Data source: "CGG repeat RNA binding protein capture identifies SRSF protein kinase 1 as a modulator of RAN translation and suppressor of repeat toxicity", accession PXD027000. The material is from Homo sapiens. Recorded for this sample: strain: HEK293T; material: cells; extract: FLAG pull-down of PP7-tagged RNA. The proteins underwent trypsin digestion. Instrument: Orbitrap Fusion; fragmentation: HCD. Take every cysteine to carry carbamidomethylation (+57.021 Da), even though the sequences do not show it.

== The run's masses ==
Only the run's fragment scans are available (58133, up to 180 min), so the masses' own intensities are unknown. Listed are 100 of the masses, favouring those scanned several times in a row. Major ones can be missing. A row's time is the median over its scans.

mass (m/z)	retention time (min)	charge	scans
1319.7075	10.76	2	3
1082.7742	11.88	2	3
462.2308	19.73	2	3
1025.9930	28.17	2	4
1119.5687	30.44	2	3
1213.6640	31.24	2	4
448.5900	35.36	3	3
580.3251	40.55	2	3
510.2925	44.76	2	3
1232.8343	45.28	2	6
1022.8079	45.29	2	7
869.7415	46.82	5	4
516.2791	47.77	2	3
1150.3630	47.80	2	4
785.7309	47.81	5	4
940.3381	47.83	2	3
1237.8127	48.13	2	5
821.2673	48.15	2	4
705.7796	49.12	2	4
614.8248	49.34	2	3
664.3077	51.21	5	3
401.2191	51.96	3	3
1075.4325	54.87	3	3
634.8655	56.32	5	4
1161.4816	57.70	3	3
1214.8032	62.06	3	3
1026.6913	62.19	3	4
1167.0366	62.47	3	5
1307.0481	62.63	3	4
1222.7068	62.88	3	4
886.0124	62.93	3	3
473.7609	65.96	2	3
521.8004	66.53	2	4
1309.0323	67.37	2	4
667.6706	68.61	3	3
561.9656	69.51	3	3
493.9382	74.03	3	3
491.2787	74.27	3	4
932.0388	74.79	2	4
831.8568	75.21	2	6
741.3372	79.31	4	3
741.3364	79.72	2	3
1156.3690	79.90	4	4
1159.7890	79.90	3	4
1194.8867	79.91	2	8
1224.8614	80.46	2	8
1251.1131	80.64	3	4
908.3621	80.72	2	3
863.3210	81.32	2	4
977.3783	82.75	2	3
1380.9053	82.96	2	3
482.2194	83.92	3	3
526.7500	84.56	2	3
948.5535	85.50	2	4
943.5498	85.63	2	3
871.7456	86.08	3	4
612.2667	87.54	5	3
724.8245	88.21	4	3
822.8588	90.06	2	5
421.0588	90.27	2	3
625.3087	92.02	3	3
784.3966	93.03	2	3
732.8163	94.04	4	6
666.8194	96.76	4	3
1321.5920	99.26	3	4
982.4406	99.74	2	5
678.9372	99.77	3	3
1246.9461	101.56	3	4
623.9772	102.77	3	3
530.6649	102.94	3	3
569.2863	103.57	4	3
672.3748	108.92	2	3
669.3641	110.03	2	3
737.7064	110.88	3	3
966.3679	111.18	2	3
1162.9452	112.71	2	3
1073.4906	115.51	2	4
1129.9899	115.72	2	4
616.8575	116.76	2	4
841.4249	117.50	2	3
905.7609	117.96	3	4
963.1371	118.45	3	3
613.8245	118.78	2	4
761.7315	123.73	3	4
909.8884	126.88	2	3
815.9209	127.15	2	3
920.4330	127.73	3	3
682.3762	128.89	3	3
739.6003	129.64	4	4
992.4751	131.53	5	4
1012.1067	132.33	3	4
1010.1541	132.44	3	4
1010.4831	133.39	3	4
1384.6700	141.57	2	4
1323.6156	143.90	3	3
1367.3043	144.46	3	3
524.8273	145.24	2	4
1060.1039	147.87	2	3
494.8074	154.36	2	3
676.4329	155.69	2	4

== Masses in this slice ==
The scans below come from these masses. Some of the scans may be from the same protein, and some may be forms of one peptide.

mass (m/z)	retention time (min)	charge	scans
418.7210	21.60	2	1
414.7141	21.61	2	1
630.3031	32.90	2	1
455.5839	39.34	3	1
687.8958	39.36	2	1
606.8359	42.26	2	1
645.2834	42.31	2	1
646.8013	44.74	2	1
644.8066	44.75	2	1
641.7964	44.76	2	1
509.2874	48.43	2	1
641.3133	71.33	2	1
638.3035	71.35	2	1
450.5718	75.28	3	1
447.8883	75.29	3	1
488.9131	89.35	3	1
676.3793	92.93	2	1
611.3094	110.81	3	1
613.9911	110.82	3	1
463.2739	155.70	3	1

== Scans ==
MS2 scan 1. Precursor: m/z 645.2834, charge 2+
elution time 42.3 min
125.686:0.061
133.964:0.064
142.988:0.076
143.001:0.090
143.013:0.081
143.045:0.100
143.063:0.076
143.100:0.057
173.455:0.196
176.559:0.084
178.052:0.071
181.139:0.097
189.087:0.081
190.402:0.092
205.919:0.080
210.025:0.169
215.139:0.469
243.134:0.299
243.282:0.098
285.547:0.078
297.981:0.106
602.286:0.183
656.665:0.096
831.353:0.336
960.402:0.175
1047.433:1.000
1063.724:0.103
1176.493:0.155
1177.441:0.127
Sequences that fit:
1. LESENDEYER(+6) (0.99)
Source protein: Pre-mRNA-processing factor 6 (PRPF6, O94906)
Fragment matches:
181.14 y1
215.14 a2
243.13 b2
602.29 y4
831.35 y6
960.40 y7
1047.43 y8

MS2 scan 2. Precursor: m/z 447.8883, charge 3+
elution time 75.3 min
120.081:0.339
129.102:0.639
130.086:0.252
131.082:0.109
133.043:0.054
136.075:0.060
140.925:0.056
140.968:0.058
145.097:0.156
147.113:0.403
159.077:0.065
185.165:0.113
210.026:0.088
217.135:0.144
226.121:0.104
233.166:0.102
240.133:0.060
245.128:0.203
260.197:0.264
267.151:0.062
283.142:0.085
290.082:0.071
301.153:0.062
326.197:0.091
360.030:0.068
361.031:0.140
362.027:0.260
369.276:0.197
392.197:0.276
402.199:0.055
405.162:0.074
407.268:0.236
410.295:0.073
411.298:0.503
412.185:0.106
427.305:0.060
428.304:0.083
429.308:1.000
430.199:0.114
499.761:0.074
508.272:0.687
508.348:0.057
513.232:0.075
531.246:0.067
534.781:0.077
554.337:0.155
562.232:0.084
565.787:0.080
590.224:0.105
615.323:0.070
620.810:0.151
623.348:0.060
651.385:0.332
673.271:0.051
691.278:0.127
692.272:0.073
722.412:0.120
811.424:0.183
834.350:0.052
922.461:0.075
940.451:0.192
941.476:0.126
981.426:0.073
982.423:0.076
Sequences that fit:
1. TGDKECPFFIK (0.99)
Source protein: Retinitis pigmentosa 9 protein (RP9, Q8TA86)
Fragment matches:
120.08 immonium F
129.10 y1-H2O
130.09 y1-NH3
131.08 a2
133.04 immonium C(cam)
147.11 y1
159.08 b2
260.20 y2
301.15 internal GDK
326.20 y5++
392.20 internal PFF
402.20 b4
405.16 internal CPF
407.27 y3
513.23 b5-H2O
531.25 b5
534.78 y8++
554.34 y4
620.81 y10++
651.39 y5
673.27 b6-H2O
691.28 b6
811.42 y6
922.46 y7-H2O
940.45 y7

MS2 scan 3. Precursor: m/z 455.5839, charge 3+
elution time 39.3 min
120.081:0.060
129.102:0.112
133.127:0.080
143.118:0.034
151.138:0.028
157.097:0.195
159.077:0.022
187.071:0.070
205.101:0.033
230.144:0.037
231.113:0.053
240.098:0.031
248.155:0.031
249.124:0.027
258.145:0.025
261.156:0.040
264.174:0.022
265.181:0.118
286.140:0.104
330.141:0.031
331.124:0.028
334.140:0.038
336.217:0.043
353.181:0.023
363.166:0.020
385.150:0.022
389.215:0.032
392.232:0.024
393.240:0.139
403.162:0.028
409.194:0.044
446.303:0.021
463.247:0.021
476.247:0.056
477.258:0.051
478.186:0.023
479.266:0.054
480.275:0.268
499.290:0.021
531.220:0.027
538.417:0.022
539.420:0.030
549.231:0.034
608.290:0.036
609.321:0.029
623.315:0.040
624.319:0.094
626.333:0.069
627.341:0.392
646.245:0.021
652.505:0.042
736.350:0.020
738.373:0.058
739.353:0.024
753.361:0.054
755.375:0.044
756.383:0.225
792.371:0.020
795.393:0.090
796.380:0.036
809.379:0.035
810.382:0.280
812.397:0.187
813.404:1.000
Sequences that fit:
1. RHDAQQLQQLK (0.80)
2. anything else (0.20)
Source protein: Retinitis pigmentosa 9 protein (RP9, Q8TA86), if the peptide is right
Fragment matches:
129.10 y1-H2O
205.10 b3++
409.19 b3
499.29 y4-NH3
608.29 b5
736.35 b6
Further peaks fit a co-eluting peptide: VGEFSGANK [z=2] - b2 157.10, y2 261.16, b3 286.14, y4 389.22, y5 476.25, y6 623.32, y8 809.38

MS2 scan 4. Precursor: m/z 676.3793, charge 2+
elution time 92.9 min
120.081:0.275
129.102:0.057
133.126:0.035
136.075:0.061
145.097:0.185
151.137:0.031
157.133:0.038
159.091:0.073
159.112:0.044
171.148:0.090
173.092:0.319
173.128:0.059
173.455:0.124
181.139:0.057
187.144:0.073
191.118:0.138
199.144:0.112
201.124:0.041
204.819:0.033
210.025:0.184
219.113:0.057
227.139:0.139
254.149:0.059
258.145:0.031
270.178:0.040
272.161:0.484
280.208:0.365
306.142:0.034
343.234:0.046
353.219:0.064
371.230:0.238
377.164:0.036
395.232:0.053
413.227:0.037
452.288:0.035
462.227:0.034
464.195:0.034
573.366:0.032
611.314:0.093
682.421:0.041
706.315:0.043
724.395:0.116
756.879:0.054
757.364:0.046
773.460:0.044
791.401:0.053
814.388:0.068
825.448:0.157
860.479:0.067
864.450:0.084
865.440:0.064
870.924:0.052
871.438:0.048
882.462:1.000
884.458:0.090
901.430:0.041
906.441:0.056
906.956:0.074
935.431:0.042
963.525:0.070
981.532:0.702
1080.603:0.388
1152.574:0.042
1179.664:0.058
Sequences that fit:
1. TAVVVGTITDDVR(+6) (0.99)
Source protein: Large ribosomal subunit protein eL18 (RPL18, Q07020)
Fragment matches:
145.10 a2
171.15 internal VV-CO
173.09 b2
181.14 y1
199.14 internal VV
254.15 b3-H2O
258.15 internal VGT
272.16 b3
280.21 y2
343.23 a4
353.22 b4-H2O
371.23 b4
395.23 y3
413.23 y7++
452.29 b5-H2O
611.31 y5
724.40 y6
825.45 y7
864.45 y8-H2O
865.44 y8-NH3
882.46 y8
963.53 y9-H2O
981.53 y9
1080.60 y10
1179.66 y11

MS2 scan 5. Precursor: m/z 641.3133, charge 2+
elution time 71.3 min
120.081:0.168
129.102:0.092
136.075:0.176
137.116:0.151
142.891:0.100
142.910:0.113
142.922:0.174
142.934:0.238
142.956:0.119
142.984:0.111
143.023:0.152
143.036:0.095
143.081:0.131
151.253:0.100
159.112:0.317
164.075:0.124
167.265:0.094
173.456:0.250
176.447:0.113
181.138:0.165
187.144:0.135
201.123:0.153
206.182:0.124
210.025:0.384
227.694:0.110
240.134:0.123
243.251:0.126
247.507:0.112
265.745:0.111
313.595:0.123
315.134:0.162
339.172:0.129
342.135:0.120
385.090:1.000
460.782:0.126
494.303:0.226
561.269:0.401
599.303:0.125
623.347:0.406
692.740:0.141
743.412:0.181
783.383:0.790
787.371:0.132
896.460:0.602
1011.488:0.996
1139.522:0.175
Sequences that fit:
1. AAQDLCEEALR(+6) (0.99)
Source protein: Pre-mRNA-processing factor 6 (PRPF6, O94906)
Fragment matches:
143.08 b2
181.14 y1
494.30 y4
561.27 y9-H2O++
623.35 y5
783.38 y6
896.46 y7
1011.49 y8

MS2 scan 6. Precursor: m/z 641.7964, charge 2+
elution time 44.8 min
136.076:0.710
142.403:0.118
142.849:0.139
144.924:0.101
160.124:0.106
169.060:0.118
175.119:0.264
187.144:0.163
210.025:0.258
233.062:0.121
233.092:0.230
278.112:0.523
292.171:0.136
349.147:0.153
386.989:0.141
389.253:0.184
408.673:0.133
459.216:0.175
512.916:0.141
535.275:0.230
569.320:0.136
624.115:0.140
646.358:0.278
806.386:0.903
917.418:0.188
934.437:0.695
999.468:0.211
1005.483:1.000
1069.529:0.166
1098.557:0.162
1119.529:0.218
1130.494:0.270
Sequences that fit:
1. YNAQCQETIR (0.99)
Source protein: Midkine (MDK, P21741)
Fragment matches:
136.08 immonium Y
175.12 y1
278.11 b2
349.15 b3
389.25 y3
459.22 y7-NH3++
646.36 y5
806.39 y6
917.42 y7-NH3
934.44 y7
1005.48 y8
1119.53 y9

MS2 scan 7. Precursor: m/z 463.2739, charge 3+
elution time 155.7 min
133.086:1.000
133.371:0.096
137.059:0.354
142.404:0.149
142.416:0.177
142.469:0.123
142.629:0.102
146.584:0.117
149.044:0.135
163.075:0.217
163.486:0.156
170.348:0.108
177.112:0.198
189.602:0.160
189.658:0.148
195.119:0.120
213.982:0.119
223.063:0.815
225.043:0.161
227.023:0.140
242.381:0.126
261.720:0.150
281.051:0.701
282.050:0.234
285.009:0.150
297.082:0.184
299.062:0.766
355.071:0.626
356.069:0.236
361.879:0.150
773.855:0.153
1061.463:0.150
Sequences that fit: not identified

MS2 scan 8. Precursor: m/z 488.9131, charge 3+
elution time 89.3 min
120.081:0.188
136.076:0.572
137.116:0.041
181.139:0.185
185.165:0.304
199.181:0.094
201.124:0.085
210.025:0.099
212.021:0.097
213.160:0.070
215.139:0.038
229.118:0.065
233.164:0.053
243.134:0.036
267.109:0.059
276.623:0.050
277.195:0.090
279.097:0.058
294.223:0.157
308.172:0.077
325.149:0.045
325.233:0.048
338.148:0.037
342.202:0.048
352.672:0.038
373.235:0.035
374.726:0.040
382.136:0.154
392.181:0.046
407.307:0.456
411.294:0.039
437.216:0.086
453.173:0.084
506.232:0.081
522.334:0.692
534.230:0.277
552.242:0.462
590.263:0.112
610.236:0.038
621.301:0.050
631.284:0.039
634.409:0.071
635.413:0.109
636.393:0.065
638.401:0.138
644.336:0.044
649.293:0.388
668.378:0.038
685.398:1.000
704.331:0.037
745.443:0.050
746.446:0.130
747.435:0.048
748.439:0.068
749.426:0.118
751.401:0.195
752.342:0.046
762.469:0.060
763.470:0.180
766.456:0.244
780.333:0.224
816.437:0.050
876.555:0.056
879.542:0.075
Sequences that fit:
1. VAHEDPMYDIIR(+6) (0.99)
Source protein: Retinitis pigmentosa 9 protein (RP9, Q8TA86)
Fragment matches:
136.08 immonium Y
181.14 y1
201.12 internal DI-CO
229.12 internal DI
267.11 internal HE
276.62 b5++
277.20 y2-NH3
279.10 internal YD
294.22 y2
308.17 b3
325.15 b6++
338.15 internal AHE
342.20 internal DII
382.14 internal HED
392.18 internal YDI
407.31 y3
437.22 b4
453.17 internal AHED
522.33 y4
534.23 b5-H2O
552.24 b5
621.30 a6
631.28 b6-H2O
649.29 b6
668.38 y5-NH3
685.40 y5
752.34 a7
780.33 b7
816.44 y6

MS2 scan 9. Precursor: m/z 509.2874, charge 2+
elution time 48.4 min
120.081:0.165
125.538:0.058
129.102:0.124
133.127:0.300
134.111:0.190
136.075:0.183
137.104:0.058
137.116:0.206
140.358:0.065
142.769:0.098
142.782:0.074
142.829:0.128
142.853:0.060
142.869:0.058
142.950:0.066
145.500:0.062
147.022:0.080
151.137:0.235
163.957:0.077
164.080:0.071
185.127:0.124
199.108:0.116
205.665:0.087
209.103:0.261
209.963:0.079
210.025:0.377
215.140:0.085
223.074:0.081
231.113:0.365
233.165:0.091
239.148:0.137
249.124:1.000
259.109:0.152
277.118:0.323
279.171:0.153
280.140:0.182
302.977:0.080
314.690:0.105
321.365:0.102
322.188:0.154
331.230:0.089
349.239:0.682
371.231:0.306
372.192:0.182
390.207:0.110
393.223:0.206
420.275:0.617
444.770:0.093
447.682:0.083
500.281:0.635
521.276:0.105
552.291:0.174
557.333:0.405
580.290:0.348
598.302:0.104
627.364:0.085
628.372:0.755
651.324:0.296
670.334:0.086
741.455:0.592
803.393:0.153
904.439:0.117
Sequences that fit:
1. EFLAHAPTK(+4) (0.99)
Source protein: Retinitis pigmentosa 9 protein (RP9, Q8TA86)
Fragment matches:
120.08 immonium F
133.13 y1-H2O
134.11 y1-NH3
151.14 y1
185.13 internal LA
199.11 internal PT
209.10 internal AH
249.12 a2
259.11 b2-H2O
277.12 b2
279.17 y5++
280.14 internal AHA
314.69 y6++
322.19 internal LAH
331.23 y3-H2O
349.24 y3
371.23 y7++
372.19 b3-H2O
390.21 b3
393.22 internal LAHA
420.28 y4
444.77 y8++
500.28 parent-H2O++
557.33 y5
580.29 b5-H2O
598.30 b5
628.37 y6
651.32 b6-H2O
741.46 y7

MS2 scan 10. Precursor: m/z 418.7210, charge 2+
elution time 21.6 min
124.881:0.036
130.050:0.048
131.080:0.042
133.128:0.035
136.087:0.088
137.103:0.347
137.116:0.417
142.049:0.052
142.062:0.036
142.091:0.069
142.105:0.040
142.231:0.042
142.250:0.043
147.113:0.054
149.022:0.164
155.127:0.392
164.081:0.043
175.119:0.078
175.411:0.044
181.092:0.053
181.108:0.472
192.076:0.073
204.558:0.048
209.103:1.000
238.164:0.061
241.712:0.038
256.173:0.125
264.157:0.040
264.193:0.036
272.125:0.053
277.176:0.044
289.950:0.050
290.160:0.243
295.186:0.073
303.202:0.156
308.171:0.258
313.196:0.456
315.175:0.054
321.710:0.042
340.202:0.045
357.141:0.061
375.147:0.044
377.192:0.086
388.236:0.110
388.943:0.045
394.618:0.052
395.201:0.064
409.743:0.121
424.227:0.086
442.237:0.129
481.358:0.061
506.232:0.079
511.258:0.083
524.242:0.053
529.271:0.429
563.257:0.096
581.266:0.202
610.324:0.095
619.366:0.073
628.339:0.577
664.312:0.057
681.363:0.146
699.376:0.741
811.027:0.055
Sequences that fit:
1. HAVSEGTK(+8) (0.99)
Source protein: Histone H2B type 1-D (H2BC5, P58876) (or a close relative)
Fragment matches:
137.12 y1-H2O
155.13 y1
181.11 a2
209.10 b2
238.16 y2-H2O
256.17 y2
290.16 b3-H2O
295.19 y3-H2O
308.17 b3
313.20 y3
375.15 internal SEGT
377.19 b4-H2O
395.20 b4
424.23 y4-H2O
442.24 y4
506.23 b5-H2O
511.26 y5-H2O
524.24 b5
529.27 y5
563.26 b6-H2O
581.27 b6
610.32 y6-H2O
628.34 y6
664.31 b7-H2O
681.36 y7-H2O
699.38 y7

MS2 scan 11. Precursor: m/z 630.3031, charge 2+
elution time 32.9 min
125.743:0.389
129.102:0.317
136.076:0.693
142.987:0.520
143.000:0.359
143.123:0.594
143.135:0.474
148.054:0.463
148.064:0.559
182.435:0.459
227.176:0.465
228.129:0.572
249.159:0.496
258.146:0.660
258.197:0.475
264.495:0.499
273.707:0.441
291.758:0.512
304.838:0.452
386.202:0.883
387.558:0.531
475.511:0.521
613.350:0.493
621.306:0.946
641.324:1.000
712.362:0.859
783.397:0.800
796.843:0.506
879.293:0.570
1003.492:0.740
Sequences that fit:
1. QQGYAACQTTK(+4) (0.80)
2. anything else (0.20)
Source protein: Slit homolog 2 protein (SLIT2, O94813), if the peptide is right
Fragment matches:
136.08 immonium Y
621.31 parent-H2O++
641.32 y5
712.36 y6
783.40 y7
1003.49 y9

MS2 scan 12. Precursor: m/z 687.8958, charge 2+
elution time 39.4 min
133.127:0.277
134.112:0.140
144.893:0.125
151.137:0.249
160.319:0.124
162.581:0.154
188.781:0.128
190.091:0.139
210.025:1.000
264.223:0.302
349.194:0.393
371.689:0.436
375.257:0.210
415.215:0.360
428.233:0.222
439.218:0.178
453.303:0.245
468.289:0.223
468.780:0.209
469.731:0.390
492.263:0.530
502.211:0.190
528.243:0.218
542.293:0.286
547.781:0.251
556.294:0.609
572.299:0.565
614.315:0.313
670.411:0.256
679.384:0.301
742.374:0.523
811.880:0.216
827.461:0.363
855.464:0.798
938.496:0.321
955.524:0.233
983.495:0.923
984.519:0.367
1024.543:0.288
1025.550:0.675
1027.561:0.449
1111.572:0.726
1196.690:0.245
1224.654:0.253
Sequences that fit:
1. R(+6)HDAQQLQQLK(+4) (0.99)
Source protein: Retinitis pigmentosa 9 protein (RP9, Q8TA86)
Fragment matches:
133.13 y1-H2O
134.11 y1-NH3
151.14 y1
264.22 y2
371.69 b6++
375.26 y3-NH3
415.22 b3
428.23 b7++
492.26 b8++
547.78 b9-NH3++
556.29 b9++
614.32 b5
679.38 parent-NH3++
742.37 b6
827.46 a7
855.46 b7
955.52 a8
983.50 b8
1111.57 b9
1224.65 b10

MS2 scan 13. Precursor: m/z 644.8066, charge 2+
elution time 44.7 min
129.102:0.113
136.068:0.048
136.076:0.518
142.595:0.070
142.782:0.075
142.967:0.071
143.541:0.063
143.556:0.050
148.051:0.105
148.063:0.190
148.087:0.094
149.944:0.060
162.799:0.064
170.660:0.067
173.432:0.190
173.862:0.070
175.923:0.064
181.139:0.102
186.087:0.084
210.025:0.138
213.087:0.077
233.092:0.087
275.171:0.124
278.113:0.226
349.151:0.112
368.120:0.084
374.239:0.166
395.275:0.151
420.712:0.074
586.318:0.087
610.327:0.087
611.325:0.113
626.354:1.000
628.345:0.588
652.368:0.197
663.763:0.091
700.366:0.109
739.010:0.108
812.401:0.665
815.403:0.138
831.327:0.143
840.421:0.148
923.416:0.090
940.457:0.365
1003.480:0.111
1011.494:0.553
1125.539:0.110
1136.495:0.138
Compared with scan 6, the neutral mass is about 6.02 Da heavier. Shared peaks include scan 6's b2 and b3. Shifted by that mass: that scan's y1 to 181.14, y3 to 395.28, y5 to 652.37, y6 to 812.40, y7 to 940.46.
Sequences that fit:
1. YNAQCQETIR(+6) (0.99)
Source protein: Midkine (MDK, P21741)
Fragment matches:
136.08 immonium Y
181.14 y1
278.11 b2
349.15 b3
395.28 y3
652.37 y5
812.40 y6
940.46 y7
1011.49 y8
1125.54 y9

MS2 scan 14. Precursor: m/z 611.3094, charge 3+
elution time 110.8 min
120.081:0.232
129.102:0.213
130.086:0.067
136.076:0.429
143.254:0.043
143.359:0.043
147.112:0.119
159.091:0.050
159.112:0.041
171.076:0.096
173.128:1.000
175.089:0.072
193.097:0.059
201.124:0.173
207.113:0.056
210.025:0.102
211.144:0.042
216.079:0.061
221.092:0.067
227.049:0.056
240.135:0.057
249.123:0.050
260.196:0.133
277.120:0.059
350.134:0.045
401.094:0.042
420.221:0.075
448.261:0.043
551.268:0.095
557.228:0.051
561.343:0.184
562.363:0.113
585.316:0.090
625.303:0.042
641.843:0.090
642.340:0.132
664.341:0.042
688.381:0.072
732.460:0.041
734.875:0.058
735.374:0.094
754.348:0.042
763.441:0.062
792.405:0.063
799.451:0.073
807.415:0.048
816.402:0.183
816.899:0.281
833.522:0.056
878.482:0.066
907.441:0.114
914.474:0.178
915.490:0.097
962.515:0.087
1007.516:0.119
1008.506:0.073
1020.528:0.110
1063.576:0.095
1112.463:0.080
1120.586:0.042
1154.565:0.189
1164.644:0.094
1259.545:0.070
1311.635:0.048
Sequences that fit:
1. SIYGEKFEDENFILK (0.99)
Source protein: Peptidyl-prolyl cis-trans isomerase A (PPIA, P62937)
Fragment matches:
120.08 immonium F
129.10 y1-H2O
130.09 y1-NH3
136.08 immonium Y
147.11 y1
173.13 a2
193.10 internal YG-CO
201.12 b2
221.09 internal YG
249.12 internal FE-CO
260.20 y2
277.12 internal FE
350.13 internal YGE
641.84 y10++
642.34 y10++ isotope
734.88 y12++
735.37 y12++ isotope
763.44 y6
807.42 b7-H2O
816.40 y13++
816.90 y13++ isotope
1007.52 y8
1154.57 y9

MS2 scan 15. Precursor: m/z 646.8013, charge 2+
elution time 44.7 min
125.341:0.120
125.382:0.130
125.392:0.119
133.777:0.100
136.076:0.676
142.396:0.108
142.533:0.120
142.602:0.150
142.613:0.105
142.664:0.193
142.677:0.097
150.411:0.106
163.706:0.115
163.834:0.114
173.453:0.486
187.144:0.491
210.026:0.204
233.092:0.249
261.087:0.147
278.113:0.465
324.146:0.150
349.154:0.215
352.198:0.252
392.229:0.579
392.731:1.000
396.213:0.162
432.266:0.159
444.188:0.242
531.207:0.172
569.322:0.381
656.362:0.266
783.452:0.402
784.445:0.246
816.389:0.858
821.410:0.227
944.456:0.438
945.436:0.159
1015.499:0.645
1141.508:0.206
Against scan 6, this peptide measures about 10.01 Da heavier. Shared peaks include that scan's b2 and b3. Moved by the same mass: scan 6's y5 to 656.36, y6 to 816.39, y7 to 944.46, y8 to 1015.50.
Sequences that fit:
1. YNAQCQETIR(+10) (0.70)
2. anything else (0.30)
Source protein: Midkine (MDK, P21741), if the peptide is right
Fragment matches:
136.08 immonium Y
261.09 b2-NH3
278.11 b2
349.15 b3
656.36 y5
816.39 y6
944.46 y7
1015.50 y8

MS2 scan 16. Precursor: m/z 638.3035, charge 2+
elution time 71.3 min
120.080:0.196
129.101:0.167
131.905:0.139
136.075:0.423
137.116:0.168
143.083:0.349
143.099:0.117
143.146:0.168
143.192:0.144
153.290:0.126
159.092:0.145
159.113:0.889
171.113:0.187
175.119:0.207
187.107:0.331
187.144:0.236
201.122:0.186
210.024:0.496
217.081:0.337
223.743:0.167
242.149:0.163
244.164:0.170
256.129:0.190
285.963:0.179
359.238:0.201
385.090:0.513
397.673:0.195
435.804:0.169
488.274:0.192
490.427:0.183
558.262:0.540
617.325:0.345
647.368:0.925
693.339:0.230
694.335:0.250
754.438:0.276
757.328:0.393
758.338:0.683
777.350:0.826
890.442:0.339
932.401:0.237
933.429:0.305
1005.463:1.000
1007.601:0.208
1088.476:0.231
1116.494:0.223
Relative to scan 5, this peptide measures about 6.02 Da lighter. Shared peaks include that scan's b2. Shifted by that mass: that scan's y1 to 175.12, y4 to 488.27, y5 to 617.33, y6 to 777.35, y7 to 890.44.
Sequences that fit:
1. AAQDLCEEALR (0.99)
Source protein: Pre-mRNA-processing factor 6 (PRPF6, O94906)
Fragment matches:
143.08 b2
175.12 y1
359.24 y3
488.27 y4
558.26 y9-H2O++
617.33 y5
777.35 y6
890.44 y7
1005.46 y8
1116.49 y9-NH3

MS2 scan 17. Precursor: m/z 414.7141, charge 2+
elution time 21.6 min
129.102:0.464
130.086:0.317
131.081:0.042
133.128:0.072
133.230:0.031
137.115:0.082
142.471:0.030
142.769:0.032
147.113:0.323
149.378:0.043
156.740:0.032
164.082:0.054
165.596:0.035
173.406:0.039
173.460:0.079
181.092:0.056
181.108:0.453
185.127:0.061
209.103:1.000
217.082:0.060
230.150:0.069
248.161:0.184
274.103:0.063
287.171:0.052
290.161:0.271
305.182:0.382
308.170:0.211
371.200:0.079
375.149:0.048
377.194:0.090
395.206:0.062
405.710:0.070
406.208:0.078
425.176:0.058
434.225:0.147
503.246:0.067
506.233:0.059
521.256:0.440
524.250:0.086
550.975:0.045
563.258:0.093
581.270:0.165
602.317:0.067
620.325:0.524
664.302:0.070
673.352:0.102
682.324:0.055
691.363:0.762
Relative to scan 10, the neutral mass is about 8.01 Da lighter. Shared peaks include scan 10's b2, b3, b4, b5 and b6. Shifted by that mass: scan 10's y1 to 147.11, y2 to 248.16, y3 to 305.18, y4 to 434.23, y5 to 521.26.
Sequences that fit:
1. HAVSEGTK (0.99)
Source protein: Histone H2B type 1-D (H2BC5, P58876) (or a close relative)
Fragment matches:
129.10 y1-H2O
130.09 y1-NH3
147.11 y1
181.11 a2
209.10 b2
217.08 internal SE
230.15 y2-H2O
248.16 y2
274.10 internal SEG
287.17 y3-H2O
290.16 b3-H2O
305.18 y3
308.17 b3
375.15 internal SEGT
377.19 b4-H2O
395.21 b4
405.71 parent-H2O++
434.23 y4
503.25 y5-H2O
506.23 b5-H2O
521.26 y5
524.25 b5
563.26 b6-H2O
581.27 b6
602.32 y6-H2O
620.33 y6
664.30 b7-H2O
673.35 y7-H2O
691.36 y7

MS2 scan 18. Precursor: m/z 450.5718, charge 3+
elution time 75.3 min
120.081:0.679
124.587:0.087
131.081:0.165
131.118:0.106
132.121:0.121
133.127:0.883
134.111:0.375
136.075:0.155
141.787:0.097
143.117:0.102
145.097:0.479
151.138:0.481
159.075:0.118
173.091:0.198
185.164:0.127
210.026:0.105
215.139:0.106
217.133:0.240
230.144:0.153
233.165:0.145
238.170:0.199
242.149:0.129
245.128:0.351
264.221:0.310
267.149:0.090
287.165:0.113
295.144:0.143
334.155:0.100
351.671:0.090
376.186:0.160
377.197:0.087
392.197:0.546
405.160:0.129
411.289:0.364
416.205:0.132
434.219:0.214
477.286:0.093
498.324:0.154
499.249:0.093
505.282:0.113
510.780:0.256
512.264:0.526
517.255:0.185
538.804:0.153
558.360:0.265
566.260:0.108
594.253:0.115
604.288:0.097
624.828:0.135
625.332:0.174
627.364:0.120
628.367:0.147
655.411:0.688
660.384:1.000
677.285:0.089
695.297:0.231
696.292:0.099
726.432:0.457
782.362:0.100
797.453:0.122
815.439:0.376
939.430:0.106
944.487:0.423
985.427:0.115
Relative to scan 2, the neutral mass is about 8.05 Da heavier. Shared peaks include that scan's b2. Moved by the same mass, divided by the ion's charge: scan 2's y8++ to 538.80, y10++ to 624.83.
Sequences that fit:
1. TGDK(+4)ECPFFIK(+4) (0.99)
Source protein: Retinitis pigmentosa 9 protein (RP9, Q8TA86)
Fragment matches:
120.08 immonium F
131.08 a2
133.13 y1-H2O
134.11 y1-NH3
151.14 y1
159.08 b2
264.22 y2
377.20 internal DK(+4)E
392.20 internal PFF
405.16 internal CPF
411.29 y3
434.22 internal GDK(+4)E
505.28 internal PFFI
517.26 b5-H2O
538.80 y8++
558.36 y4
624.83 y10++
625.33 y10++ isotope
655.41 y5
677.29 b6-H2O
695.30 b6
815.44 y6
944.49 y7

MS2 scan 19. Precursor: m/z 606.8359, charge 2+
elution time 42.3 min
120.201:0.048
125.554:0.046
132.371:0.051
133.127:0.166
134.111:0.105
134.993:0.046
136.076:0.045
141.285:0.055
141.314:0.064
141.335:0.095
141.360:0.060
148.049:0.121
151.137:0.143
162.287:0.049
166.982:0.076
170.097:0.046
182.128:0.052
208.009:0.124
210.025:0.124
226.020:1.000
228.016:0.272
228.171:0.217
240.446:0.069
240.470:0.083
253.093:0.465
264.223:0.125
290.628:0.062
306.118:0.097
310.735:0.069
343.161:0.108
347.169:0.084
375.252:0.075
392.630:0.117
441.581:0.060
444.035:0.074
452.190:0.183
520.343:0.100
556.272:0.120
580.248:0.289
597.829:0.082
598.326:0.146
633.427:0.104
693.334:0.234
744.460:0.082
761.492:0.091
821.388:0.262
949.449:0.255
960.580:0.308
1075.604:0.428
Relative to scan 12, the neutral mass is about 162.12 Da lighter. The peaks in common include scan 12's y1 and y2. Moved by the same mass, divided by the ion's charge: that scan's b3 to 253.09 (b2 here), b5 to 452.19 (b4 here), b6 to 580.25 (b5 here), b6++ to 290.63 (b5++ here), b7 to 693.33 (b6 here).
Sequences that fit:
1. HDAQQLQQLK(+4) (0.99)
Source protein: Retinitis pigmentosa 9 protein (RP9, Q8TA86)
Fragment matches:
133.13 y1-H2O
134.11 y1-NH3
151.14 y1
253.09 b2
264.22 y2
290.63 b5++
306.12 b3-H2O
347.17 b6++
375.25 y3-NH3
452.19 b4
520.34 y4
580.25 b5
597.83 parent-H2O++
598.33 parent-NH3++
633.43 y5
693.33 b6
744.46 y6-NH3
761.49 y6
821.39 b7
949.45 b8
960.58 y8
1075.60 y9

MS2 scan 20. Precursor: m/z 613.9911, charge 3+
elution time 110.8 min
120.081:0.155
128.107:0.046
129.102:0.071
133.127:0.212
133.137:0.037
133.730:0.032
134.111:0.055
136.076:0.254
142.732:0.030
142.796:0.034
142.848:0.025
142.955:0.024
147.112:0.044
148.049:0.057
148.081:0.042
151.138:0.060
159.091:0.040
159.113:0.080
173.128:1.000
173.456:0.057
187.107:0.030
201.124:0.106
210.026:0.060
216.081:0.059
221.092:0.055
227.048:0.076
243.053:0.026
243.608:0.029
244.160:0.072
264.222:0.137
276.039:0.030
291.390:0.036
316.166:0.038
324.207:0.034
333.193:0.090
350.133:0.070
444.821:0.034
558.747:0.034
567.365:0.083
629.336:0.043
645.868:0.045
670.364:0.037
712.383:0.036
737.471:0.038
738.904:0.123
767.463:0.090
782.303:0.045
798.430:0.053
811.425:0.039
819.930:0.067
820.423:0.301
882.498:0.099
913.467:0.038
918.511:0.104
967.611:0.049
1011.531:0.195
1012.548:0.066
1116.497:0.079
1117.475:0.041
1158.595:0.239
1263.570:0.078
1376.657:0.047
Relative to scan 14, this peptide measures about 8.05 Da heavier. Recurring here: that scan's b2. Shifted by that mass, divided by the ion's charge: scan 14's y10++ to 645.87, y12++ to 738.90, y13++ to 820.42.
Sequences that fit:
1. SIYGEK(+4)FEDENFILK(+4) (0.99)
Source protein: Peptidyl-prolyl cis-trans isomerase A (PPIA, P62937)
Fragment matches:
120.08 immonium F
133.13 y1-H2O
134.11 y1-NH3
136.08 immonium Y
151.14 y1
173.13 a2
201.12 b2
221.09 internal YG
264.22 y2
350.13 internal YGE
645.87 y10++
738.90 y12++
767.46 y6
811.43 b7-H2O
820.42 y13++
882.50 y7
1011.53 y8
1158.60 y9

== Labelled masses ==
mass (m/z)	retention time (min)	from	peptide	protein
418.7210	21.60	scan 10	HAVSEGTK(+8)	H2BC5 (or a close relative)
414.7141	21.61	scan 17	HAVSEGTK	H2BC5 (or a close relative)
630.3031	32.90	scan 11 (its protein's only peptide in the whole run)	QQGYAACQTTK(+4) (uncertain)	SLIT2, if the peptide is right (rests on one peptide)
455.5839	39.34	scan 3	RHDAQQLQQLK (uncertain)	RP9, if the peptide is right
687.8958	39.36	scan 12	R(+6)HDAQQLQQLK(+4)	RP9
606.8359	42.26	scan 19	HDAQQLQQLK(+4)	RP9
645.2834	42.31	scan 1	LESENDEYER(+6)	PRPF6
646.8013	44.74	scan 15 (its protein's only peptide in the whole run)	YNAQCQETIR(+10) (uncertain)	MDK, if the peptide is right (rests on one peptide)
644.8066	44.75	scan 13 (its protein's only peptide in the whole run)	YNAQCQETIR(+6)	MDK (rests on one peptide)
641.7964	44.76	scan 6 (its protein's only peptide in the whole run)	YNAQCQETIR	MDK (rests on one peptide)
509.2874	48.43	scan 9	EFLAHAPTK(+4)	RP9
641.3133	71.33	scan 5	AAQDLCEEALR(+6)	PRPF6
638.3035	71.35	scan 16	AAQDLCEEALR	PRPF6
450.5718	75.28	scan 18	TGDK(+4)ECPFFIK(+4)	RP9
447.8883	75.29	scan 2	TGDKECPFFIK	RP9
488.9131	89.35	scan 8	VAHEDPMYDIIR(+6)	RP9
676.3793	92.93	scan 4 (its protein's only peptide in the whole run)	TAVVVGTITDDVR(+6)	RPL18 (rests on one peptide)
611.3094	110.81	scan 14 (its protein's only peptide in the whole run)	SIYGEKFEDENFILK	PPIA (rests on one peptide)
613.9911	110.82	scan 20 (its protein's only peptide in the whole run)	SIYGEK(+4)FEDENFILK(+4)	PPIA (rests on one peptide)
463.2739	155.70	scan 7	unknown	-

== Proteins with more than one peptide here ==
- Scans 1, 5 and 16: 2 peptides of Pre-mRNA-processing factor 6 (PRPF6, O94906). These scans cover residues 651-660 and 693-703 of its 941 residues.
- Scans 2, 8, 9, 12, 18 and 19: 5 peptides of Retinitis pigmentosa 9 protein (RP9, Q8TA86). These scans cover residues 36-46, 82-90, 115-125 and 135-146 of its 221 residues. Scan 3 may belong here too.